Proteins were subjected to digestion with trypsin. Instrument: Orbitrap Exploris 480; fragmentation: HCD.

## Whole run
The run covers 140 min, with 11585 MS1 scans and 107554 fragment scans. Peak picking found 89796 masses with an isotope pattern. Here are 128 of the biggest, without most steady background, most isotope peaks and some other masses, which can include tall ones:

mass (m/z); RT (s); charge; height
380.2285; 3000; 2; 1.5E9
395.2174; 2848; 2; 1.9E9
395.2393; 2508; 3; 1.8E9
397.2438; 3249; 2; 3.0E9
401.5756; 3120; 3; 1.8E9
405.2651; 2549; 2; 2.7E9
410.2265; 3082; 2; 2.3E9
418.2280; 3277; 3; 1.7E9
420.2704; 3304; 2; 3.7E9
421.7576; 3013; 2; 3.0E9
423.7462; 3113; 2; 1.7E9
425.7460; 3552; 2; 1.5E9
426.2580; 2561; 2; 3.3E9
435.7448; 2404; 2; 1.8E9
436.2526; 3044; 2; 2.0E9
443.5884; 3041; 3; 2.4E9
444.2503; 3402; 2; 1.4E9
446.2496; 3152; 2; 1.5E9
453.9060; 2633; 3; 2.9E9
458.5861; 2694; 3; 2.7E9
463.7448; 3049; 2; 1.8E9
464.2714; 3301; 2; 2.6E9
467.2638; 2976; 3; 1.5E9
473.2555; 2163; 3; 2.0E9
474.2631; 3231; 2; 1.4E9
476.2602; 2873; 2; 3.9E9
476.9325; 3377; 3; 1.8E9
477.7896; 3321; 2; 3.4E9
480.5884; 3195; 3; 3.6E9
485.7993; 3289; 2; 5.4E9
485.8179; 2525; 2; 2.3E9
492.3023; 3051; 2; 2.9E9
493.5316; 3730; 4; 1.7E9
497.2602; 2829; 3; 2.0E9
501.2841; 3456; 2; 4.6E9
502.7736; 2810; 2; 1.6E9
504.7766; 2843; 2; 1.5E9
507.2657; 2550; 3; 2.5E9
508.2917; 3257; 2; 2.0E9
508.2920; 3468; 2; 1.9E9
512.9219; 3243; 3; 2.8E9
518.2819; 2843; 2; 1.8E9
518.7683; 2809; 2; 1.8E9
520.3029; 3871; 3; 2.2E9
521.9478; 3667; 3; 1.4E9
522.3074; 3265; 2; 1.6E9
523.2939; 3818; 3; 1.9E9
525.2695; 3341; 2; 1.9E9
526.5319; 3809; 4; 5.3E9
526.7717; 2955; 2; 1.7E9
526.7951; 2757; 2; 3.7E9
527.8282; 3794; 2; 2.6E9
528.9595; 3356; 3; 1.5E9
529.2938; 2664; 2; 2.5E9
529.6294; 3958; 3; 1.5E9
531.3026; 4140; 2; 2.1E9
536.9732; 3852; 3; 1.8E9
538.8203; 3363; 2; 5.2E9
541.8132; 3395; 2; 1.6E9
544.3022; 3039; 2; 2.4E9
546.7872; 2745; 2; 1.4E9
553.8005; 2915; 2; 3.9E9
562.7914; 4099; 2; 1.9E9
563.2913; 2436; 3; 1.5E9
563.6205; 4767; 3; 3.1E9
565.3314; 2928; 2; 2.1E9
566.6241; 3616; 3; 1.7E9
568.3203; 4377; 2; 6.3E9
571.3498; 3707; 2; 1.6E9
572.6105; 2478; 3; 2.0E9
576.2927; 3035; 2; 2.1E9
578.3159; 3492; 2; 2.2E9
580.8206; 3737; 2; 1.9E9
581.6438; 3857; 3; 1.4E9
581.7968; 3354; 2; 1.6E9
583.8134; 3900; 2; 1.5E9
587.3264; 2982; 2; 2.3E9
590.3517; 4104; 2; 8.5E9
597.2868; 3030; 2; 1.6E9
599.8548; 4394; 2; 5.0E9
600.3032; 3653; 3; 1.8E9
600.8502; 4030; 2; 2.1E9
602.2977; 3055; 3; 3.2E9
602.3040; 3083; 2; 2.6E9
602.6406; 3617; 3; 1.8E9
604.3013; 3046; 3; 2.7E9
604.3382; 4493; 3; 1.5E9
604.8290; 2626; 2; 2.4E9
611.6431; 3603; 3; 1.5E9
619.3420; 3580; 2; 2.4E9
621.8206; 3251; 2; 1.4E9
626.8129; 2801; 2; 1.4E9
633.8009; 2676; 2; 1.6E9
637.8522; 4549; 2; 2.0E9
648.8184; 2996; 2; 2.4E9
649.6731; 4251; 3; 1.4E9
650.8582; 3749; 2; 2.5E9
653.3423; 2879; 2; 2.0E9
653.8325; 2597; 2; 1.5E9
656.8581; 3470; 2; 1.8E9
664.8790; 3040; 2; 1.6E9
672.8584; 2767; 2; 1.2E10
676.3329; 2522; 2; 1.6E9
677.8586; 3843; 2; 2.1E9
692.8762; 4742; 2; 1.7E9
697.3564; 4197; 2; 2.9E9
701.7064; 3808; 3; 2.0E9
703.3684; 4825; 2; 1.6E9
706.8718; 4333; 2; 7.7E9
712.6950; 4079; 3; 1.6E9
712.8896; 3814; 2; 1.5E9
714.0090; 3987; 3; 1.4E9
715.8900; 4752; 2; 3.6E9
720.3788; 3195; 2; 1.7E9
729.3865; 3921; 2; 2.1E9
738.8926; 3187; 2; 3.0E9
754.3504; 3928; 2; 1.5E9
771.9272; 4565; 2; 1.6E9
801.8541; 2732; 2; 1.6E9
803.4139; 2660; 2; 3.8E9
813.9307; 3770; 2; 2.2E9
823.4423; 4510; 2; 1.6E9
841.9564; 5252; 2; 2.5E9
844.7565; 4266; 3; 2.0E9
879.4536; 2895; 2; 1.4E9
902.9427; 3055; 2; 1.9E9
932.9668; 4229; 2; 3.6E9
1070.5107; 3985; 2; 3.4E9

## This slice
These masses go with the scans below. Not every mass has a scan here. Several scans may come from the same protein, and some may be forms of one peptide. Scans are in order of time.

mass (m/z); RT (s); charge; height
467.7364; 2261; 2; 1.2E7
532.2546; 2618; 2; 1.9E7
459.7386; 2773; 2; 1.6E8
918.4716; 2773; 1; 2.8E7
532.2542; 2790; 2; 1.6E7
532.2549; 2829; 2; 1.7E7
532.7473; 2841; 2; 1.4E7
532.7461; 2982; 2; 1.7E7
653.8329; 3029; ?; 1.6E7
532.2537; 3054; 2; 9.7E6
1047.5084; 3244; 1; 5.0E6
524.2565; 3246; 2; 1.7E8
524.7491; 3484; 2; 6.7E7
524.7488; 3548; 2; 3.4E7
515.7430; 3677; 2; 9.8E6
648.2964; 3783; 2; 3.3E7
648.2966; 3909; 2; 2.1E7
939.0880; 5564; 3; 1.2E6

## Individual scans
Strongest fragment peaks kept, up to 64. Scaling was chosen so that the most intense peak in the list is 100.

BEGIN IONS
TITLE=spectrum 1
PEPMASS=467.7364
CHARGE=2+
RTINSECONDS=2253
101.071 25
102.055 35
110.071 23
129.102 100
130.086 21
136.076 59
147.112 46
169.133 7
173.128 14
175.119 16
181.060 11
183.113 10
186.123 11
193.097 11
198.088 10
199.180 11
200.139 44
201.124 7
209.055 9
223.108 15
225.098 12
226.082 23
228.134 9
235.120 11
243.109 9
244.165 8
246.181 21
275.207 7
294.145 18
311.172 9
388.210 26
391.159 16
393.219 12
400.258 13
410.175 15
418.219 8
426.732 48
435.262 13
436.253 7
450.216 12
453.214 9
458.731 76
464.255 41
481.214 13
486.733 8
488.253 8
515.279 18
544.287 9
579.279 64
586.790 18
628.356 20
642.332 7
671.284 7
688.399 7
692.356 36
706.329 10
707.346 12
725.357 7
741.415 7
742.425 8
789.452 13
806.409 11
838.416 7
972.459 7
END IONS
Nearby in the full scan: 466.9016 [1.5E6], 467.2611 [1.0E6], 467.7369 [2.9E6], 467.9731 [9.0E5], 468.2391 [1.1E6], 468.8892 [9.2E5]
Interpreted peaks:
y1-H2O	129.102
precursor-H2O++	458.731
y5	579.279
y1	147.112
y4	464.255
y6	692.356
a1	101.071
b2-NH3	226.082
y2	246.181
y1-NH3	130.086
y5-CH4SO	515.279
y4-CH4SO	400.258
b2-H2O	225.098
y3	393.219
y7	806.409
b4-H2O	453.214
b2	243.109
b6-H2O	671.284
Matches:
* QNLDAM(ox)VK (confidence 99%)

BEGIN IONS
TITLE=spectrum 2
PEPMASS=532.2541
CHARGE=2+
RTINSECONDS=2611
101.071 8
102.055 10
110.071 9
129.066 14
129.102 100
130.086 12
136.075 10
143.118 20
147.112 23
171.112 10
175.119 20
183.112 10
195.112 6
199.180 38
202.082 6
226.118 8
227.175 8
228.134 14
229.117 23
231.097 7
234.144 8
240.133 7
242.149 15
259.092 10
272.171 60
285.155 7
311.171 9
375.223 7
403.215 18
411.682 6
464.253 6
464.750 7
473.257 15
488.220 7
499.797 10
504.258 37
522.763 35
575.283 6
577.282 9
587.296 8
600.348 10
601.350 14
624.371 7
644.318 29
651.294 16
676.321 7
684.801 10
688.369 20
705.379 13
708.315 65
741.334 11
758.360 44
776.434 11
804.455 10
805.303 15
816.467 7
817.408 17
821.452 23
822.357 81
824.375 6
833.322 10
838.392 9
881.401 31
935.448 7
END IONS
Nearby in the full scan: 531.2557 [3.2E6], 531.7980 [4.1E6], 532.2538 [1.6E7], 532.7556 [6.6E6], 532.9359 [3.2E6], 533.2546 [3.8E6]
Interpreted peaks:
y7	822.357
y6	708.315
y2	272.171
y7-CH4SO	758.360
y4	504.258
y6-CH4SO	644.318
y1	175.119
y3	403.215
y5	651.294
b3	242.149
b2	129.066
a2	101.071
y5-CH4SO	587.296
int GLN	285.155
y9-NH3++	488.220
y8	935.448
y7++	411.682
Matches:
* AGLNGM(ox)TMPR (confidence 98%)

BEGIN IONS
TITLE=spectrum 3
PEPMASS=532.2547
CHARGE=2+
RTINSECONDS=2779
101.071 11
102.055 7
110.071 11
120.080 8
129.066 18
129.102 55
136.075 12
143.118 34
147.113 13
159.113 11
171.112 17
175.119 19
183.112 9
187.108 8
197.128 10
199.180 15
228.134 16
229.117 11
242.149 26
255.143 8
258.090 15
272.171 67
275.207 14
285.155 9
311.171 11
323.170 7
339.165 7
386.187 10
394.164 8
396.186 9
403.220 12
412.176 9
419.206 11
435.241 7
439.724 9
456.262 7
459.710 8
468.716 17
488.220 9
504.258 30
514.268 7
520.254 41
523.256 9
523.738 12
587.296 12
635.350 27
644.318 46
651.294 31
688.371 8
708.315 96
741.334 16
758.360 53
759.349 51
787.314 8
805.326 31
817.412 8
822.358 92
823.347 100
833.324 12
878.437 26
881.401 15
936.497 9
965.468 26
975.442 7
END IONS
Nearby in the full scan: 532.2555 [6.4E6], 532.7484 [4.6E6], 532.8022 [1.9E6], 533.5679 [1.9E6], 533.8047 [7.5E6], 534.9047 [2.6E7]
The same precursor as scan 2, but 3 min later. A modification may sit on another residue here, which would move the fragments between the two sites. Shared peaks include scan 2's b2, b3, y1, y2, y5, y6 and y7.
Interpreted peaks:
y6	708.315
y7	822.358
y2	272.171
y7-CH4SO	758.360
y6-CH4SO	644.318
y4	520.254
y5	651.294
y7-NH3	805.326
b3	242.149
y1	175.119
b2	129.066
y5-CH4SO	587.296
precursor-NH3++	523.738
y3	419.206
a2	101.071
y9-NH3++	488.220
b5-NH3	396.186
int GLN	285.155
y8-NH3++	459.710
y2-NH3	255.143
b4-NH3	339.165
y9-NH3	975.442
Matches:
* AGLNGMTM(ox)PR (confidence 75%)
* AGLNGM(ox)TMPR (confidence 20%)
The doubt is over which residue is modified.

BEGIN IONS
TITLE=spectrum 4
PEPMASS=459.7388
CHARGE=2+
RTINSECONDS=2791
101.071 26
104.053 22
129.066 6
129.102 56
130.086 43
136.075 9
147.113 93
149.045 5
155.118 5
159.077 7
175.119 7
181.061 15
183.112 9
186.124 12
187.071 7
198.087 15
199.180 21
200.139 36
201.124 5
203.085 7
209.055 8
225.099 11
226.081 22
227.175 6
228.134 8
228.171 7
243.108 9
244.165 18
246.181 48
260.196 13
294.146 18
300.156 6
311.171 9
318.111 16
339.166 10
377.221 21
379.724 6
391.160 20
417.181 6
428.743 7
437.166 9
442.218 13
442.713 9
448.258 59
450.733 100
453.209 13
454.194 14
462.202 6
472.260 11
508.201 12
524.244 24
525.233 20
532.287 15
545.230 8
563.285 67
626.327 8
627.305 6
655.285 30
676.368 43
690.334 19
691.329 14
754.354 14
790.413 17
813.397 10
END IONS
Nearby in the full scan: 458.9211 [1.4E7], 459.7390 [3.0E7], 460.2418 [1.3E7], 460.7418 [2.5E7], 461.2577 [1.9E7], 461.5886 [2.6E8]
Compared with scan 1, this peptide measures about 16.00 Da lighter. Shared peaks include that scan's b2, y1 and y2. Moved by the same mass: that scan's y3 to 377.221, y4 to 448.258, y5 to 563.285, y6 to 676.368, y7 to 790.413.
Interpreted peaks:
precursor-H2O++	450.733
y1	147.113
y5	563.285
y4	448.258
y1-H2O	129.102
y2	246.181
y6	676.368
y1-NH3	130.086
int NL-CO	200.139
b6-H2O	655.285
a1	101.071
b5-H2O	524.244
b2-NH3	226.081
imm(M)	104.053
y3	377.221
b5-NH3	525.233
y7	790.413
int DAM	318.111
b4-NH3	454.194
b7-H2O	754.354
b4-H2O	453.209
b2-H2O	225.099
b3-NH3	339.166
b2	243.108
int NL	228.134
int AM	203.085
int DA	187.071
int DA-CO	159.077
y2-H2O	228.171
int DAMV	417.181
int LDA	300.156
Matches:
* QNLDAMVK (confidence 99%)

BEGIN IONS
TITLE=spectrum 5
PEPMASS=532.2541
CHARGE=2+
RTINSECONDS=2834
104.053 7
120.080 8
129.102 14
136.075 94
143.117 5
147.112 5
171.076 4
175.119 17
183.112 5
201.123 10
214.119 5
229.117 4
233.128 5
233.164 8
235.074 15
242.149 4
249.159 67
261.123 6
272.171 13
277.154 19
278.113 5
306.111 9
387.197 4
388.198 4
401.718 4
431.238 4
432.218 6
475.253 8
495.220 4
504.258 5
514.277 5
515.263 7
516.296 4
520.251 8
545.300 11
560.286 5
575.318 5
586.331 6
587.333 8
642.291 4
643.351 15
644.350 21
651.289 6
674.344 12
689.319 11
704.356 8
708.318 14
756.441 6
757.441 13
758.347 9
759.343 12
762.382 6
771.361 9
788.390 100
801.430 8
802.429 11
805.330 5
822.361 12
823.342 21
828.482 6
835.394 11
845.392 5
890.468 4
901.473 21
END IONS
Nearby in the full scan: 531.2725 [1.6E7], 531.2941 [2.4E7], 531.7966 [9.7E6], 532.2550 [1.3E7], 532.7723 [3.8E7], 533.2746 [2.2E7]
The same precursor as scan 2, but 4 min later. The peaks in common include that scan's b3, y1, y2, y4, y5, y6 and y7.
Interpreted peaks:
y1	175.119
y6	708.318
y2	272.171
y7	822.361
imm(M)	104.053
y5	651.289
y4	504.258
y7-NH3	805.330
b3	242.149
Matches:
* AGLNGM(ox)TMPR (confidence 50%)
* AGLNGMTM(ox)PR (confidence 40%)
The doubt is over which residue is modified.
Apparently also in the isolation window: YLVEEHFK/2 at m/z 532.77, with y1 147.112, b2 277.154, y3 431.238, y5 689.319, b6 771.361, y6 788.390, y7 901.473

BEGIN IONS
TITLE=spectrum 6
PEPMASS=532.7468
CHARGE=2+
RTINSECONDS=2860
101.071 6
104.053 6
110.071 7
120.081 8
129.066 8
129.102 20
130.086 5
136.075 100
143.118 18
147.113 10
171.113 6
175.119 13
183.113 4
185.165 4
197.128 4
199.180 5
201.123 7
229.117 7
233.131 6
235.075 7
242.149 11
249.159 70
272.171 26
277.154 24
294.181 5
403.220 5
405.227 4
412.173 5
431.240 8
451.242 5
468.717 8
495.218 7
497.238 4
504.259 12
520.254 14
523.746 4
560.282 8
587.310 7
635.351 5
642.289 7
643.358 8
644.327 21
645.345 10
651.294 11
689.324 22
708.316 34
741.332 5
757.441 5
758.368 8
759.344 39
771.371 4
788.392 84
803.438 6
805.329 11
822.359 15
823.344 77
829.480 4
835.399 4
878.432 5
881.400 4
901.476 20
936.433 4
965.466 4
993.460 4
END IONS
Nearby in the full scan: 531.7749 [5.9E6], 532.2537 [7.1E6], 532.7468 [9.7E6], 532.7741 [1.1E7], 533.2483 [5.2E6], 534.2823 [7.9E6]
Against scan 2, this peptide measures about 0.99 Da heavier. Shared peaks include scan 2's b2, b3, y1, y2, y4, y5 and y6. Moved by the same mass, divided by the ion's charge: that scan's y7 to 823.344, y7++ to 412.173, y8 to 936.433.
Interpreted peaks:
y7	823.344
y7-CH4SO	759.344
y6	708.316
y2	272.171
y1	175.119
y4	504.259
y5	651.294
y7-H2O	805.329
b3	242.149
y8++	468.717
b2	129.066
a2	101.071
imm(M)	104.053
y7++	412.173
b6-CH4SO	497.238
precursor-H2O++	523.746
y8	936.433
Matches:
* AGLN(deam)GM(ox)TMPR (confidence 80%)
* AGLN(deam)GMTM(ox)PR (confidence 15%)
The doubt is over which residue is modified.

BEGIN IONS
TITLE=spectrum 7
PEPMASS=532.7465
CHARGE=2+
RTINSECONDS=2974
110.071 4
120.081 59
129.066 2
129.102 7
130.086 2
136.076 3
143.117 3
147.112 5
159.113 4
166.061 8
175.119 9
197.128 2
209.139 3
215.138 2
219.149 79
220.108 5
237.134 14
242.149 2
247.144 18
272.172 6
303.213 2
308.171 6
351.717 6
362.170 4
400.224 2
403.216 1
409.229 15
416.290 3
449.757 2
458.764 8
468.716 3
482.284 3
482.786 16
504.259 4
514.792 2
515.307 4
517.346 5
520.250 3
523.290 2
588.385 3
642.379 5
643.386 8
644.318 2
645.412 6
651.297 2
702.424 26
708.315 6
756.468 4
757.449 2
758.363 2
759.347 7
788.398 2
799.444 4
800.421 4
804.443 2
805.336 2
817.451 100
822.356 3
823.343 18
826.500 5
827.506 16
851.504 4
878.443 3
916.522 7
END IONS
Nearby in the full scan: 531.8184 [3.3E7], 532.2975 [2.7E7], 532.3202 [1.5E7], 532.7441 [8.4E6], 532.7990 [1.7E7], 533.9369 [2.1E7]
Relative to scan 2, the neutral mass is about 0.98 Da heavier. Recurring here: that scan's b2, b3, y1, y2, y3, y4, y5 and y6. Moved by the same mass: that scan's y7 to 823.343.
Interpreted peaks:
y7	823.343
y1	175.119
y7-CH4SO	759.347
y6	708.315
y2	272.172
y4	504.259
y8++	468.716
b2	129.066
b3	242.149
y6-CH4SO	644.318
y7-H2O	805.336
y5	651.297
y3	403.216
Matches:
* AGLN(deam)GM(ox)TMPR (confidence 90%)

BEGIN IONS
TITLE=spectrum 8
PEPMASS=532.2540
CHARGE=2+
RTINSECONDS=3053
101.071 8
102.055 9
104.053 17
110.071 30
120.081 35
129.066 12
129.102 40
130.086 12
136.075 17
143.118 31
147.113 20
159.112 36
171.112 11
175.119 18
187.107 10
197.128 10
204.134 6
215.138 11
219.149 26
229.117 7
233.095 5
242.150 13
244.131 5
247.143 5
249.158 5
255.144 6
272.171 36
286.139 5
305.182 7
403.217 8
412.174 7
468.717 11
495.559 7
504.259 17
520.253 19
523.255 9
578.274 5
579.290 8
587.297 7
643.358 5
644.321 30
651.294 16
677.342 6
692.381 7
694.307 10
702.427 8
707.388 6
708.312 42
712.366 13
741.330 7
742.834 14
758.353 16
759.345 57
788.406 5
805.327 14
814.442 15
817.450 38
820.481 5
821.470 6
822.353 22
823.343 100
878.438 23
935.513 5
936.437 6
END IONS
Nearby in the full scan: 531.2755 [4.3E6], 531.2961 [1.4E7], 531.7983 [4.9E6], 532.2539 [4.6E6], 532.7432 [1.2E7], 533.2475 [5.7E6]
Same precursor as scan 2, but 7 min later. Recurring here: scan 2's b2, b3, y1, y2, y4, y5, y6 and y7.
Interpreted peaks:
y6	708.312
y2	272.171
y6-CH4SO	644.321
y7	822.353
y1	175.119
y4	504.259
imm(M)	104.053
y5	651.294
y7-NH3	805.327
b3	242.150
b2	129.066
a2	101.071
y5-CH4SO	587.297
y2-NH3	255.144
Matches:
* AGLNGM(ox)TMPR (confidence 75%)
* AGLNGMTM(ox)PR (confidence 20%)
The doubt is over which residue is modified.

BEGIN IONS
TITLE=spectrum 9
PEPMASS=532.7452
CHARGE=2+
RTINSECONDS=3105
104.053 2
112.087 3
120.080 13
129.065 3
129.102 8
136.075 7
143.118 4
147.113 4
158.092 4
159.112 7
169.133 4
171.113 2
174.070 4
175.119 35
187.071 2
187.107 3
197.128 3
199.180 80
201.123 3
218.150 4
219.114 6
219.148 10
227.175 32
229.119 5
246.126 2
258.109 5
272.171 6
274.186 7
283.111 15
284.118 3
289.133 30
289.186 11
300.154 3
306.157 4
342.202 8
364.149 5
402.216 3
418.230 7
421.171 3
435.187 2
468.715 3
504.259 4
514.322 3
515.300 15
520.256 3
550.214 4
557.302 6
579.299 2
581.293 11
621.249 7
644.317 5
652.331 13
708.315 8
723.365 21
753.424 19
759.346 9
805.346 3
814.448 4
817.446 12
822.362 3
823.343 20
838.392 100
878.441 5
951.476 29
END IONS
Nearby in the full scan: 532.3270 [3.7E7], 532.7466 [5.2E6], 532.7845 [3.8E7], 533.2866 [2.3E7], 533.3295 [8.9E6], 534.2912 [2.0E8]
Same precursor as scan 7, but 2 min later. Shared peaks include that scan's b2, y1, y2, y4, y6, y7 and y8++.
Interpreted peaks:
y1	175.119
y7	823.343
y7-CH4SO	759.346
y6	708.315
y2	272.171
y6-CH4SO	644.317
y4	504.259
y1-NH3	158.092
b2	129.065
y8++	468.715
imm(R-NH3)	112.087
imm(M)	104.053
Matches:
* AGLN(deam)GM(ox)TMPR (confidence 65%)
* AGLN(deam)GMTM(ox)PR (confidence 15%)
The doubt is over which residue is modified.

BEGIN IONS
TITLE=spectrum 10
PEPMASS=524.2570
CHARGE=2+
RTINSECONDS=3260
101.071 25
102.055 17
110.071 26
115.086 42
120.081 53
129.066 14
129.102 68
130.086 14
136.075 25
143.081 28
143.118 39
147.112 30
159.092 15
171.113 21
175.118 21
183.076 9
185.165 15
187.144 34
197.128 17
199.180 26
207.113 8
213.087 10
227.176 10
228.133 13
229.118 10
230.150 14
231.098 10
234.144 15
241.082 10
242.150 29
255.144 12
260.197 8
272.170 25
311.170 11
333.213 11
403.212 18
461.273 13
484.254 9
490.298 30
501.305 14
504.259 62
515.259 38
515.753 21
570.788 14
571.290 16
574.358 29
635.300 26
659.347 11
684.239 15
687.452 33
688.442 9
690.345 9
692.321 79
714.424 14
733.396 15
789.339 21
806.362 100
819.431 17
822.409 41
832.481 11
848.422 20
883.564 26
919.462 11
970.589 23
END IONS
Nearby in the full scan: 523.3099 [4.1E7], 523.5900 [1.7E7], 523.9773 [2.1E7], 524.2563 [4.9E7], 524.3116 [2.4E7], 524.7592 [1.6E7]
Compared with scan 2, this peptide measures about 15.99 Da lighter. Recurring here: scan 2's b2, b3, y1, y2, y3 and y4. Moved by the same mass: scan 2's y5 to 635.300, y6 to 692.321, y7 to 806.362.
Interpreted peaks:
y7	806.362
y6	692.321
y4	504.259
b3	242.150
y5	635.300
a2	101.071
y2	272.170
y7-NH3	789.339
y1	175.118
y3	403.212
b2	129.066
y2-NH3	255.144
Matches:
* AGLNGMTMPR (confidence 99%)
Apparently also in the isolation window: AAVETKSPVILQVSK/3 at m/z 523.98, with b2 143.081, y1 147.112, y2 234.144, y3 333.213, y4 461.273, y5 574.358, y8 883.564, y9 970.589

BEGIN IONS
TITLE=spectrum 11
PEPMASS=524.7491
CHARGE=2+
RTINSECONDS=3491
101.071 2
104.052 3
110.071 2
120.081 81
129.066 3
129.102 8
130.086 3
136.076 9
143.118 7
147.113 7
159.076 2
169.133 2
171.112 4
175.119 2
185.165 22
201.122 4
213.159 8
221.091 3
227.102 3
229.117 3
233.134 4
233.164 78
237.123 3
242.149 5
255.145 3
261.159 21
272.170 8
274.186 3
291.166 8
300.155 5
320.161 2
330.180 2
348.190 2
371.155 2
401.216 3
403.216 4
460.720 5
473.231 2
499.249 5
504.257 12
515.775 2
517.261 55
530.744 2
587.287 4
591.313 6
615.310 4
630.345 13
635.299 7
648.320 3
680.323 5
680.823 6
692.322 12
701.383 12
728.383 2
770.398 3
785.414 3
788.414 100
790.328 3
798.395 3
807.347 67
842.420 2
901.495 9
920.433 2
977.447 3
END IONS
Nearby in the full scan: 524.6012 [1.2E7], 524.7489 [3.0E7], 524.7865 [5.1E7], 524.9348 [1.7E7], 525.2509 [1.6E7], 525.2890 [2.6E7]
Against scan 10, the neutral mass is about 0.98 Da heavier. Recurring here: scan 10's b2, b3, y1, y2, y3, y4, y5 and y6. Shifted by that mass: that scan's y7 to 807.347.
Interpreted peaks:
y7	807.347
y4	504.257
y6	692.322
y2	272.170
y5	635.299
b3	242.149
y8++	460.720
y3	403.216
b2	129.066
y2-NH3	255.145
y9	977.447
imm(M)	104.052
y7-NH3	790.328
y1	175.119
y8	920.433
a2	101.071
Matches:
* AGLN(deam)GMTMPR (confidence 99%)

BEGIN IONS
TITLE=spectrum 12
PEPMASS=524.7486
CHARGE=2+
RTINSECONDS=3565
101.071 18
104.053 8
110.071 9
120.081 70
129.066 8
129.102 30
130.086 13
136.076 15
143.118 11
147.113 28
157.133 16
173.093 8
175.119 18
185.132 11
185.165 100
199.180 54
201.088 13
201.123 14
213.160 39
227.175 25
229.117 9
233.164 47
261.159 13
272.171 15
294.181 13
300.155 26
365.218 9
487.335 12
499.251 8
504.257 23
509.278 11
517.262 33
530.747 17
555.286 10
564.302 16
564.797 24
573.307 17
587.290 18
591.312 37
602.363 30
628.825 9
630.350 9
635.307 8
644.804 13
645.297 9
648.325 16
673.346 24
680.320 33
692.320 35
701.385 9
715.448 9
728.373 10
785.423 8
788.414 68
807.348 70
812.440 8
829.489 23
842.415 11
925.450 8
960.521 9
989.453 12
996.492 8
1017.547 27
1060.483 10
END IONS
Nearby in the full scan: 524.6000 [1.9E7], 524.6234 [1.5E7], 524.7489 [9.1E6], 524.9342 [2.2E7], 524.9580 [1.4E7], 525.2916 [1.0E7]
The same precursor as scan 11. The peaks in common include that scan's b2, y1, y2, y4, y6 and y7.
Interpreted peaks:
y7	807.348
y6	692.320
y4	504.257
y1	175.119
a2	101.071
y2	272.171
imm(M)	104.053
b2	129.066
Matches:
* AGLN(deam)GMTMPR (confidence 99%)

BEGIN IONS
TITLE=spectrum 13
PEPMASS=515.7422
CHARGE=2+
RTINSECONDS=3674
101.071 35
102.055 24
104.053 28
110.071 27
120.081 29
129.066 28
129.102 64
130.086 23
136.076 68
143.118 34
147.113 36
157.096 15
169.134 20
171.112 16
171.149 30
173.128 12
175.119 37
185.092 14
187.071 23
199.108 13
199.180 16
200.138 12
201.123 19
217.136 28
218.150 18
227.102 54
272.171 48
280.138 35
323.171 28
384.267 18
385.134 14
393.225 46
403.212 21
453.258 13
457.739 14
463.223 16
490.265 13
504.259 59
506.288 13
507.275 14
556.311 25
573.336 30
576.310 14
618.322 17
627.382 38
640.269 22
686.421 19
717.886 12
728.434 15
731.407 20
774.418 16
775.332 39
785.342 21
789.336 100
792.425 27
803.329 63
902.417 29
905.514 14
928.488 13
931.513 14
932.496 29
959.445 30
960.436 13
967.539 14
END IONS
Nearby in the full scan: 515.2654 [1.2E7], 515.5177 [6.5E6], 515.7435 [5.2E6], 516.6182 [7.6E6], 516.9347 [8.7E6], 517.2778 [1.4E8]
Relative to scan 10, the neutral mass is about 17.03 Da lighter. Shared peaks include scan 10's b2, y1, y2, y3 and y4. Moved by the same mass: that scan's y7 to 789.336.
Interpreted peaks:
y7	789.336
y4	504.259
y2	272.171
y1	175.119
a2	101.071
y9	959.445
y8	902.417
imm(M)	104.053
b2	129.066
y3	403.212
Matches:
* AGLN(-nh3)GMTMPR (confidence 70%)

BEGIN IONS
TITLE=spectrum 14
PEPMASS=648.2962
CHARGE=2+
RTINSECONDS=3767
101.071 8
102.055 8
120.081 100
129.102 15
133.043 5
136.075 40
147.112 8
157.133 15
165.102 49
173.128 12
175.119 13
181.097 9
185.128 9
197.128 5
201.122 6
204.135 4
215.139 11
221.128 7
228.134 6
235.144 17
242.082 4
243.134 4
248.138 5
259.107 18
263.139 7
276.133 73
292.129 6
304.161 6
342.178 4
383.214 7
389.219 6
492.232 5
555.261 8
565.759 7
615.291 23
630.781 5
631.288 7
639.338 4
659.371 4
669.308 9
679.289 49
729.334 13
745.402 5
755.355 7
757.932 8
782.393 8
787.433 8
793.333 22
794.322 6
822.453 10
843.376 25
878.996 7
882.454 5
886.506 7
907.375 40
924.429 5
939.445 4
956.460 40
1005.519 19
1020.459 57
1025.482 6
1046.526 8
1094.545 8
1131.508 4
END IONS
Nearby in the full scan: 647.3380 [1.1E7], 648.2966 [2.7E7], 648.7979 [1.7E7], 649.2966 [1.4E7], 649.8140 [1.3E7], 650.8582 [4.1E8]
Interpreted peaks:
imm(F)	120.081
b2	276.133
y8	1020.459
y5	679.289
y8-CH4SO	956.460
y7	907.375
y7-CH4SO	843.376
y5-CH4SO	615.291
y6	793.333
b2-NH3	259.107
y1	175.119
y6-CH4SO	729.334
imm(E)	102.055
imm(Q)	101.071
y9-H2O++	565.759
b3	389.219
int LN	228.134
y2	304.161
a2	248.138
int LNN	342.178
Matches:
* FQLNNPMM(ox)ER (confidence 55%)
* FQLNNPM(ox)MER (confidence 40%)
The doubt is over which residue is modified.
Apparently also in the isolation window: YVEGAKPWGEKADIALPSATQNELNGDHAR/5 at m/z 648.32, with b2 263.139, y3 383.214, y5 555.261, y6 669.308, y7 782.393

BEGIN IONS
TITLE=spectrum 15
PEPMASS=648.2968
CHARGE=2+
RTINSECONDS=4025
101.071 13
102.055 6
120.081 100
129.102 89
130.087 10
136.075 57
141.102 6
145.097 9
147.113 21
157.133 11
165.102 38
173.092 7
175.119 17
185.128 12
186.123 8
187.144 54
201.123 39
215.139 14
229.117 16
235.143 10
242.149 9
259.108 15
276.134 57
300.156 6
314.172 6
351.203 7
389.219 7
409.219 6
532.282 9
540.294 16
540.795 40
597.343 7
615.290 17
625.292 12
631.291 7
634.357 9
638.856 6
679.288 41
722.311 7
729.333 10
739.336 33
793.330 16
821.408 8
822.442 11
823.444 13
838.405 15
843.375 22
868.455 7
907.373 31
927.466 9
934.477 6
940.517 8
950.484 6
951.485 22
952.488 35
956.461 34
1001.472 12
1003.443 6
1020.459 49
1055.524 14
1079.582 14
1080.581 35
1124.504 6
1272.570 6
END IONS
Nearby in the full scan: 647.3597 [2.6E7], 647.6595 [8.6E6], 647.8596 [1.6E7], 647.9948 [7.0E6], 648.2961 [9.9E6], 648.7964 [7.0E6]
Interpreted peaks:
imm(F)	120.081
b2	276.134
y8	1020.459
y5	679.288
y8-CH4SO	956.461
y7	907.373
y7-CH4SO	843.375
y5-CH4SO	615.290
y1	175.119
y6	793.330
b2-NH3	259.108
imm(Q)	101.071
y6-CH4SO	729.333
b3	389.219
imm(E)	102.055
Matches:
* FQLNNPMM(ox)ER (confidence 55%)
* FQLNNPM(ox)MER (confidence 40%)
The doubt is over which residue is modified.

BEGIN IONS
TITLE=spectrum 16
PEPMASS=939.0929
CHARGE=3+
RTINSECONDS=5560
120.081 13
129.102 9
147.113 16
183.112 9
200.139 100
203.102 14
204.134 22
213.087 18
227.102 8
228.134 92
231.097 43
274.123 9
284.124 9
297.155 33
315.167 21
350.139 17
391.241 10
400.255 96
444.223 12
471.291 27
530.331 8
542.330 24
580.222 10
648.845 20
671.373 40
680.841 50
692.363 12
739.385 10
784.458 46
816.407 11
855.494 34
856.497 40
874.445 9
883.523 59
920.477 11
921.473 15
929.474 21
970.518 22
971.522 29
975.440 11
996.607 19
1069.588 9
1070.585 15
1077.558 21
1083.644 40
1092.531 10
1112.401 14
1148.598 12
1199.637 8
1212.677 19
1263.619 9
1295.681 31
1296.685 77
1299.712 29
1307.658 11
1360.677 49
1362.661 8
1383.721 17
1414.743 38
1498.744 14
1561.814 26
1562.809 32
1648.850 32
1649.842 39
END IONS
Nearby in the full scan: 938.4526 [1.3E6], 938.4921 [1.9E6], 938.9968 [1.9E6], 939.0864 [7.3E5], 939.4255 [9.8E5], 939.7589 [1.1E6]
Interpreted peaks:
y13++	680.841
y13	1360.677
y10	1077.558
y1	147.113
b10	1112.401
y11	1148.598
y3	391.241
y12	1263.619
y1-H2O	129.102
b2	274.123
Matches:
* IC(cam)AGETM(ox)SMDLTEPDAGSDLQSVMLK (confidence 55%)
* IC(cam)AGETMSM(ox)DLTEPDAGSDLQSVMLK (confidence 35%)
The doubt is over which residue is modified.
Apparently also in the isolation window: NLSFDSESIVIEAAPVGK/2 at m/z 938.49, with y2 204.134, b2 228.134, b3 315.167, y4 400.255, y5 471.291, y6 542.330, y7 671.373, y8 784.458, y9 883.523, y10 996.607, y11 1083.644, y12 1212.677, y13 1299.712, y14 1414.743, y15 1561.814, y16 1648.850

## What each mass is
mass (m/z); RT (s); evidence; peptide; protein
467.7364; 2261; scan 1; QNLDAM(ox)VK; mmgC
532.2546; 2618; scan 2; AGLNGM(ox)TMPR; mmgC
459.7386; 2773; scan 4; QNLDAMVK; mmgC
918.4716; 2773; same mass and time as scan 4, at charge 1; QNLDAMVK; mmgC
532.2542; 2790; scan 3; AGLNGMTM(ox)PR (site uncertain); mmgC
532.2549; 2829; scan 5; AGLNGM(ox)TMPR (site uncertain); mmgC
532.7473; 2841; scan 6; AGLN(deam)GM(ox)TMPR (site uncertain); mmgC
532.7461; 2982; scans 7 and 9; AGLN(deam)GM(ox)TMPR; mmgC
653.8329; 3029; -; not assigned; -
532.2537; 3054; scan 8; AGLNGM(ox)TMPR (site uncertain); mmgC
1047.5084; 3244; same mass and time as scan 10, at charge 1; AGLNGMTMPR; mmgC
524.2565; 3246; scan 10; AGLNGMTMPR; mmgC
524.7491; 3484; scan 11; AGLN(deam)GMTMPR; mmgC
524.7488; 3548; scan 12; AGLN(deam)GMTMPR; mmgC
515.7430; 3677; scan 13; AGLN(-nh3)GMTMPR (uncertain); mmgC, if the peptide is right
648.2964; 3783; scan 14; FQLNNPMM(ox)ER (site uncertain); mmgC
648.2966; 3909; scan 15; FQLNNPMM(ox)ER (site uncertain); mmgC
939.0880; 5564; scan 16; IC(cam)AGETM(ox)SMDLTEPDAGSDLQSVMLK (site uncertain); mmgC

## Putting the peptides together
- Scans 1, 2, 3, 4, 5, 6, 7, 8, 10, 11, 12, 14, 15 and 16: 4 peptides of Acyl-CoA dehydrogenase (mmgC, A0A6N2VPT5, Bacteroides intestinalis). These scans cover residues 13-22, 93-110 and 165-190 of its 568 residues. Scans 9 and 13 may belong here too.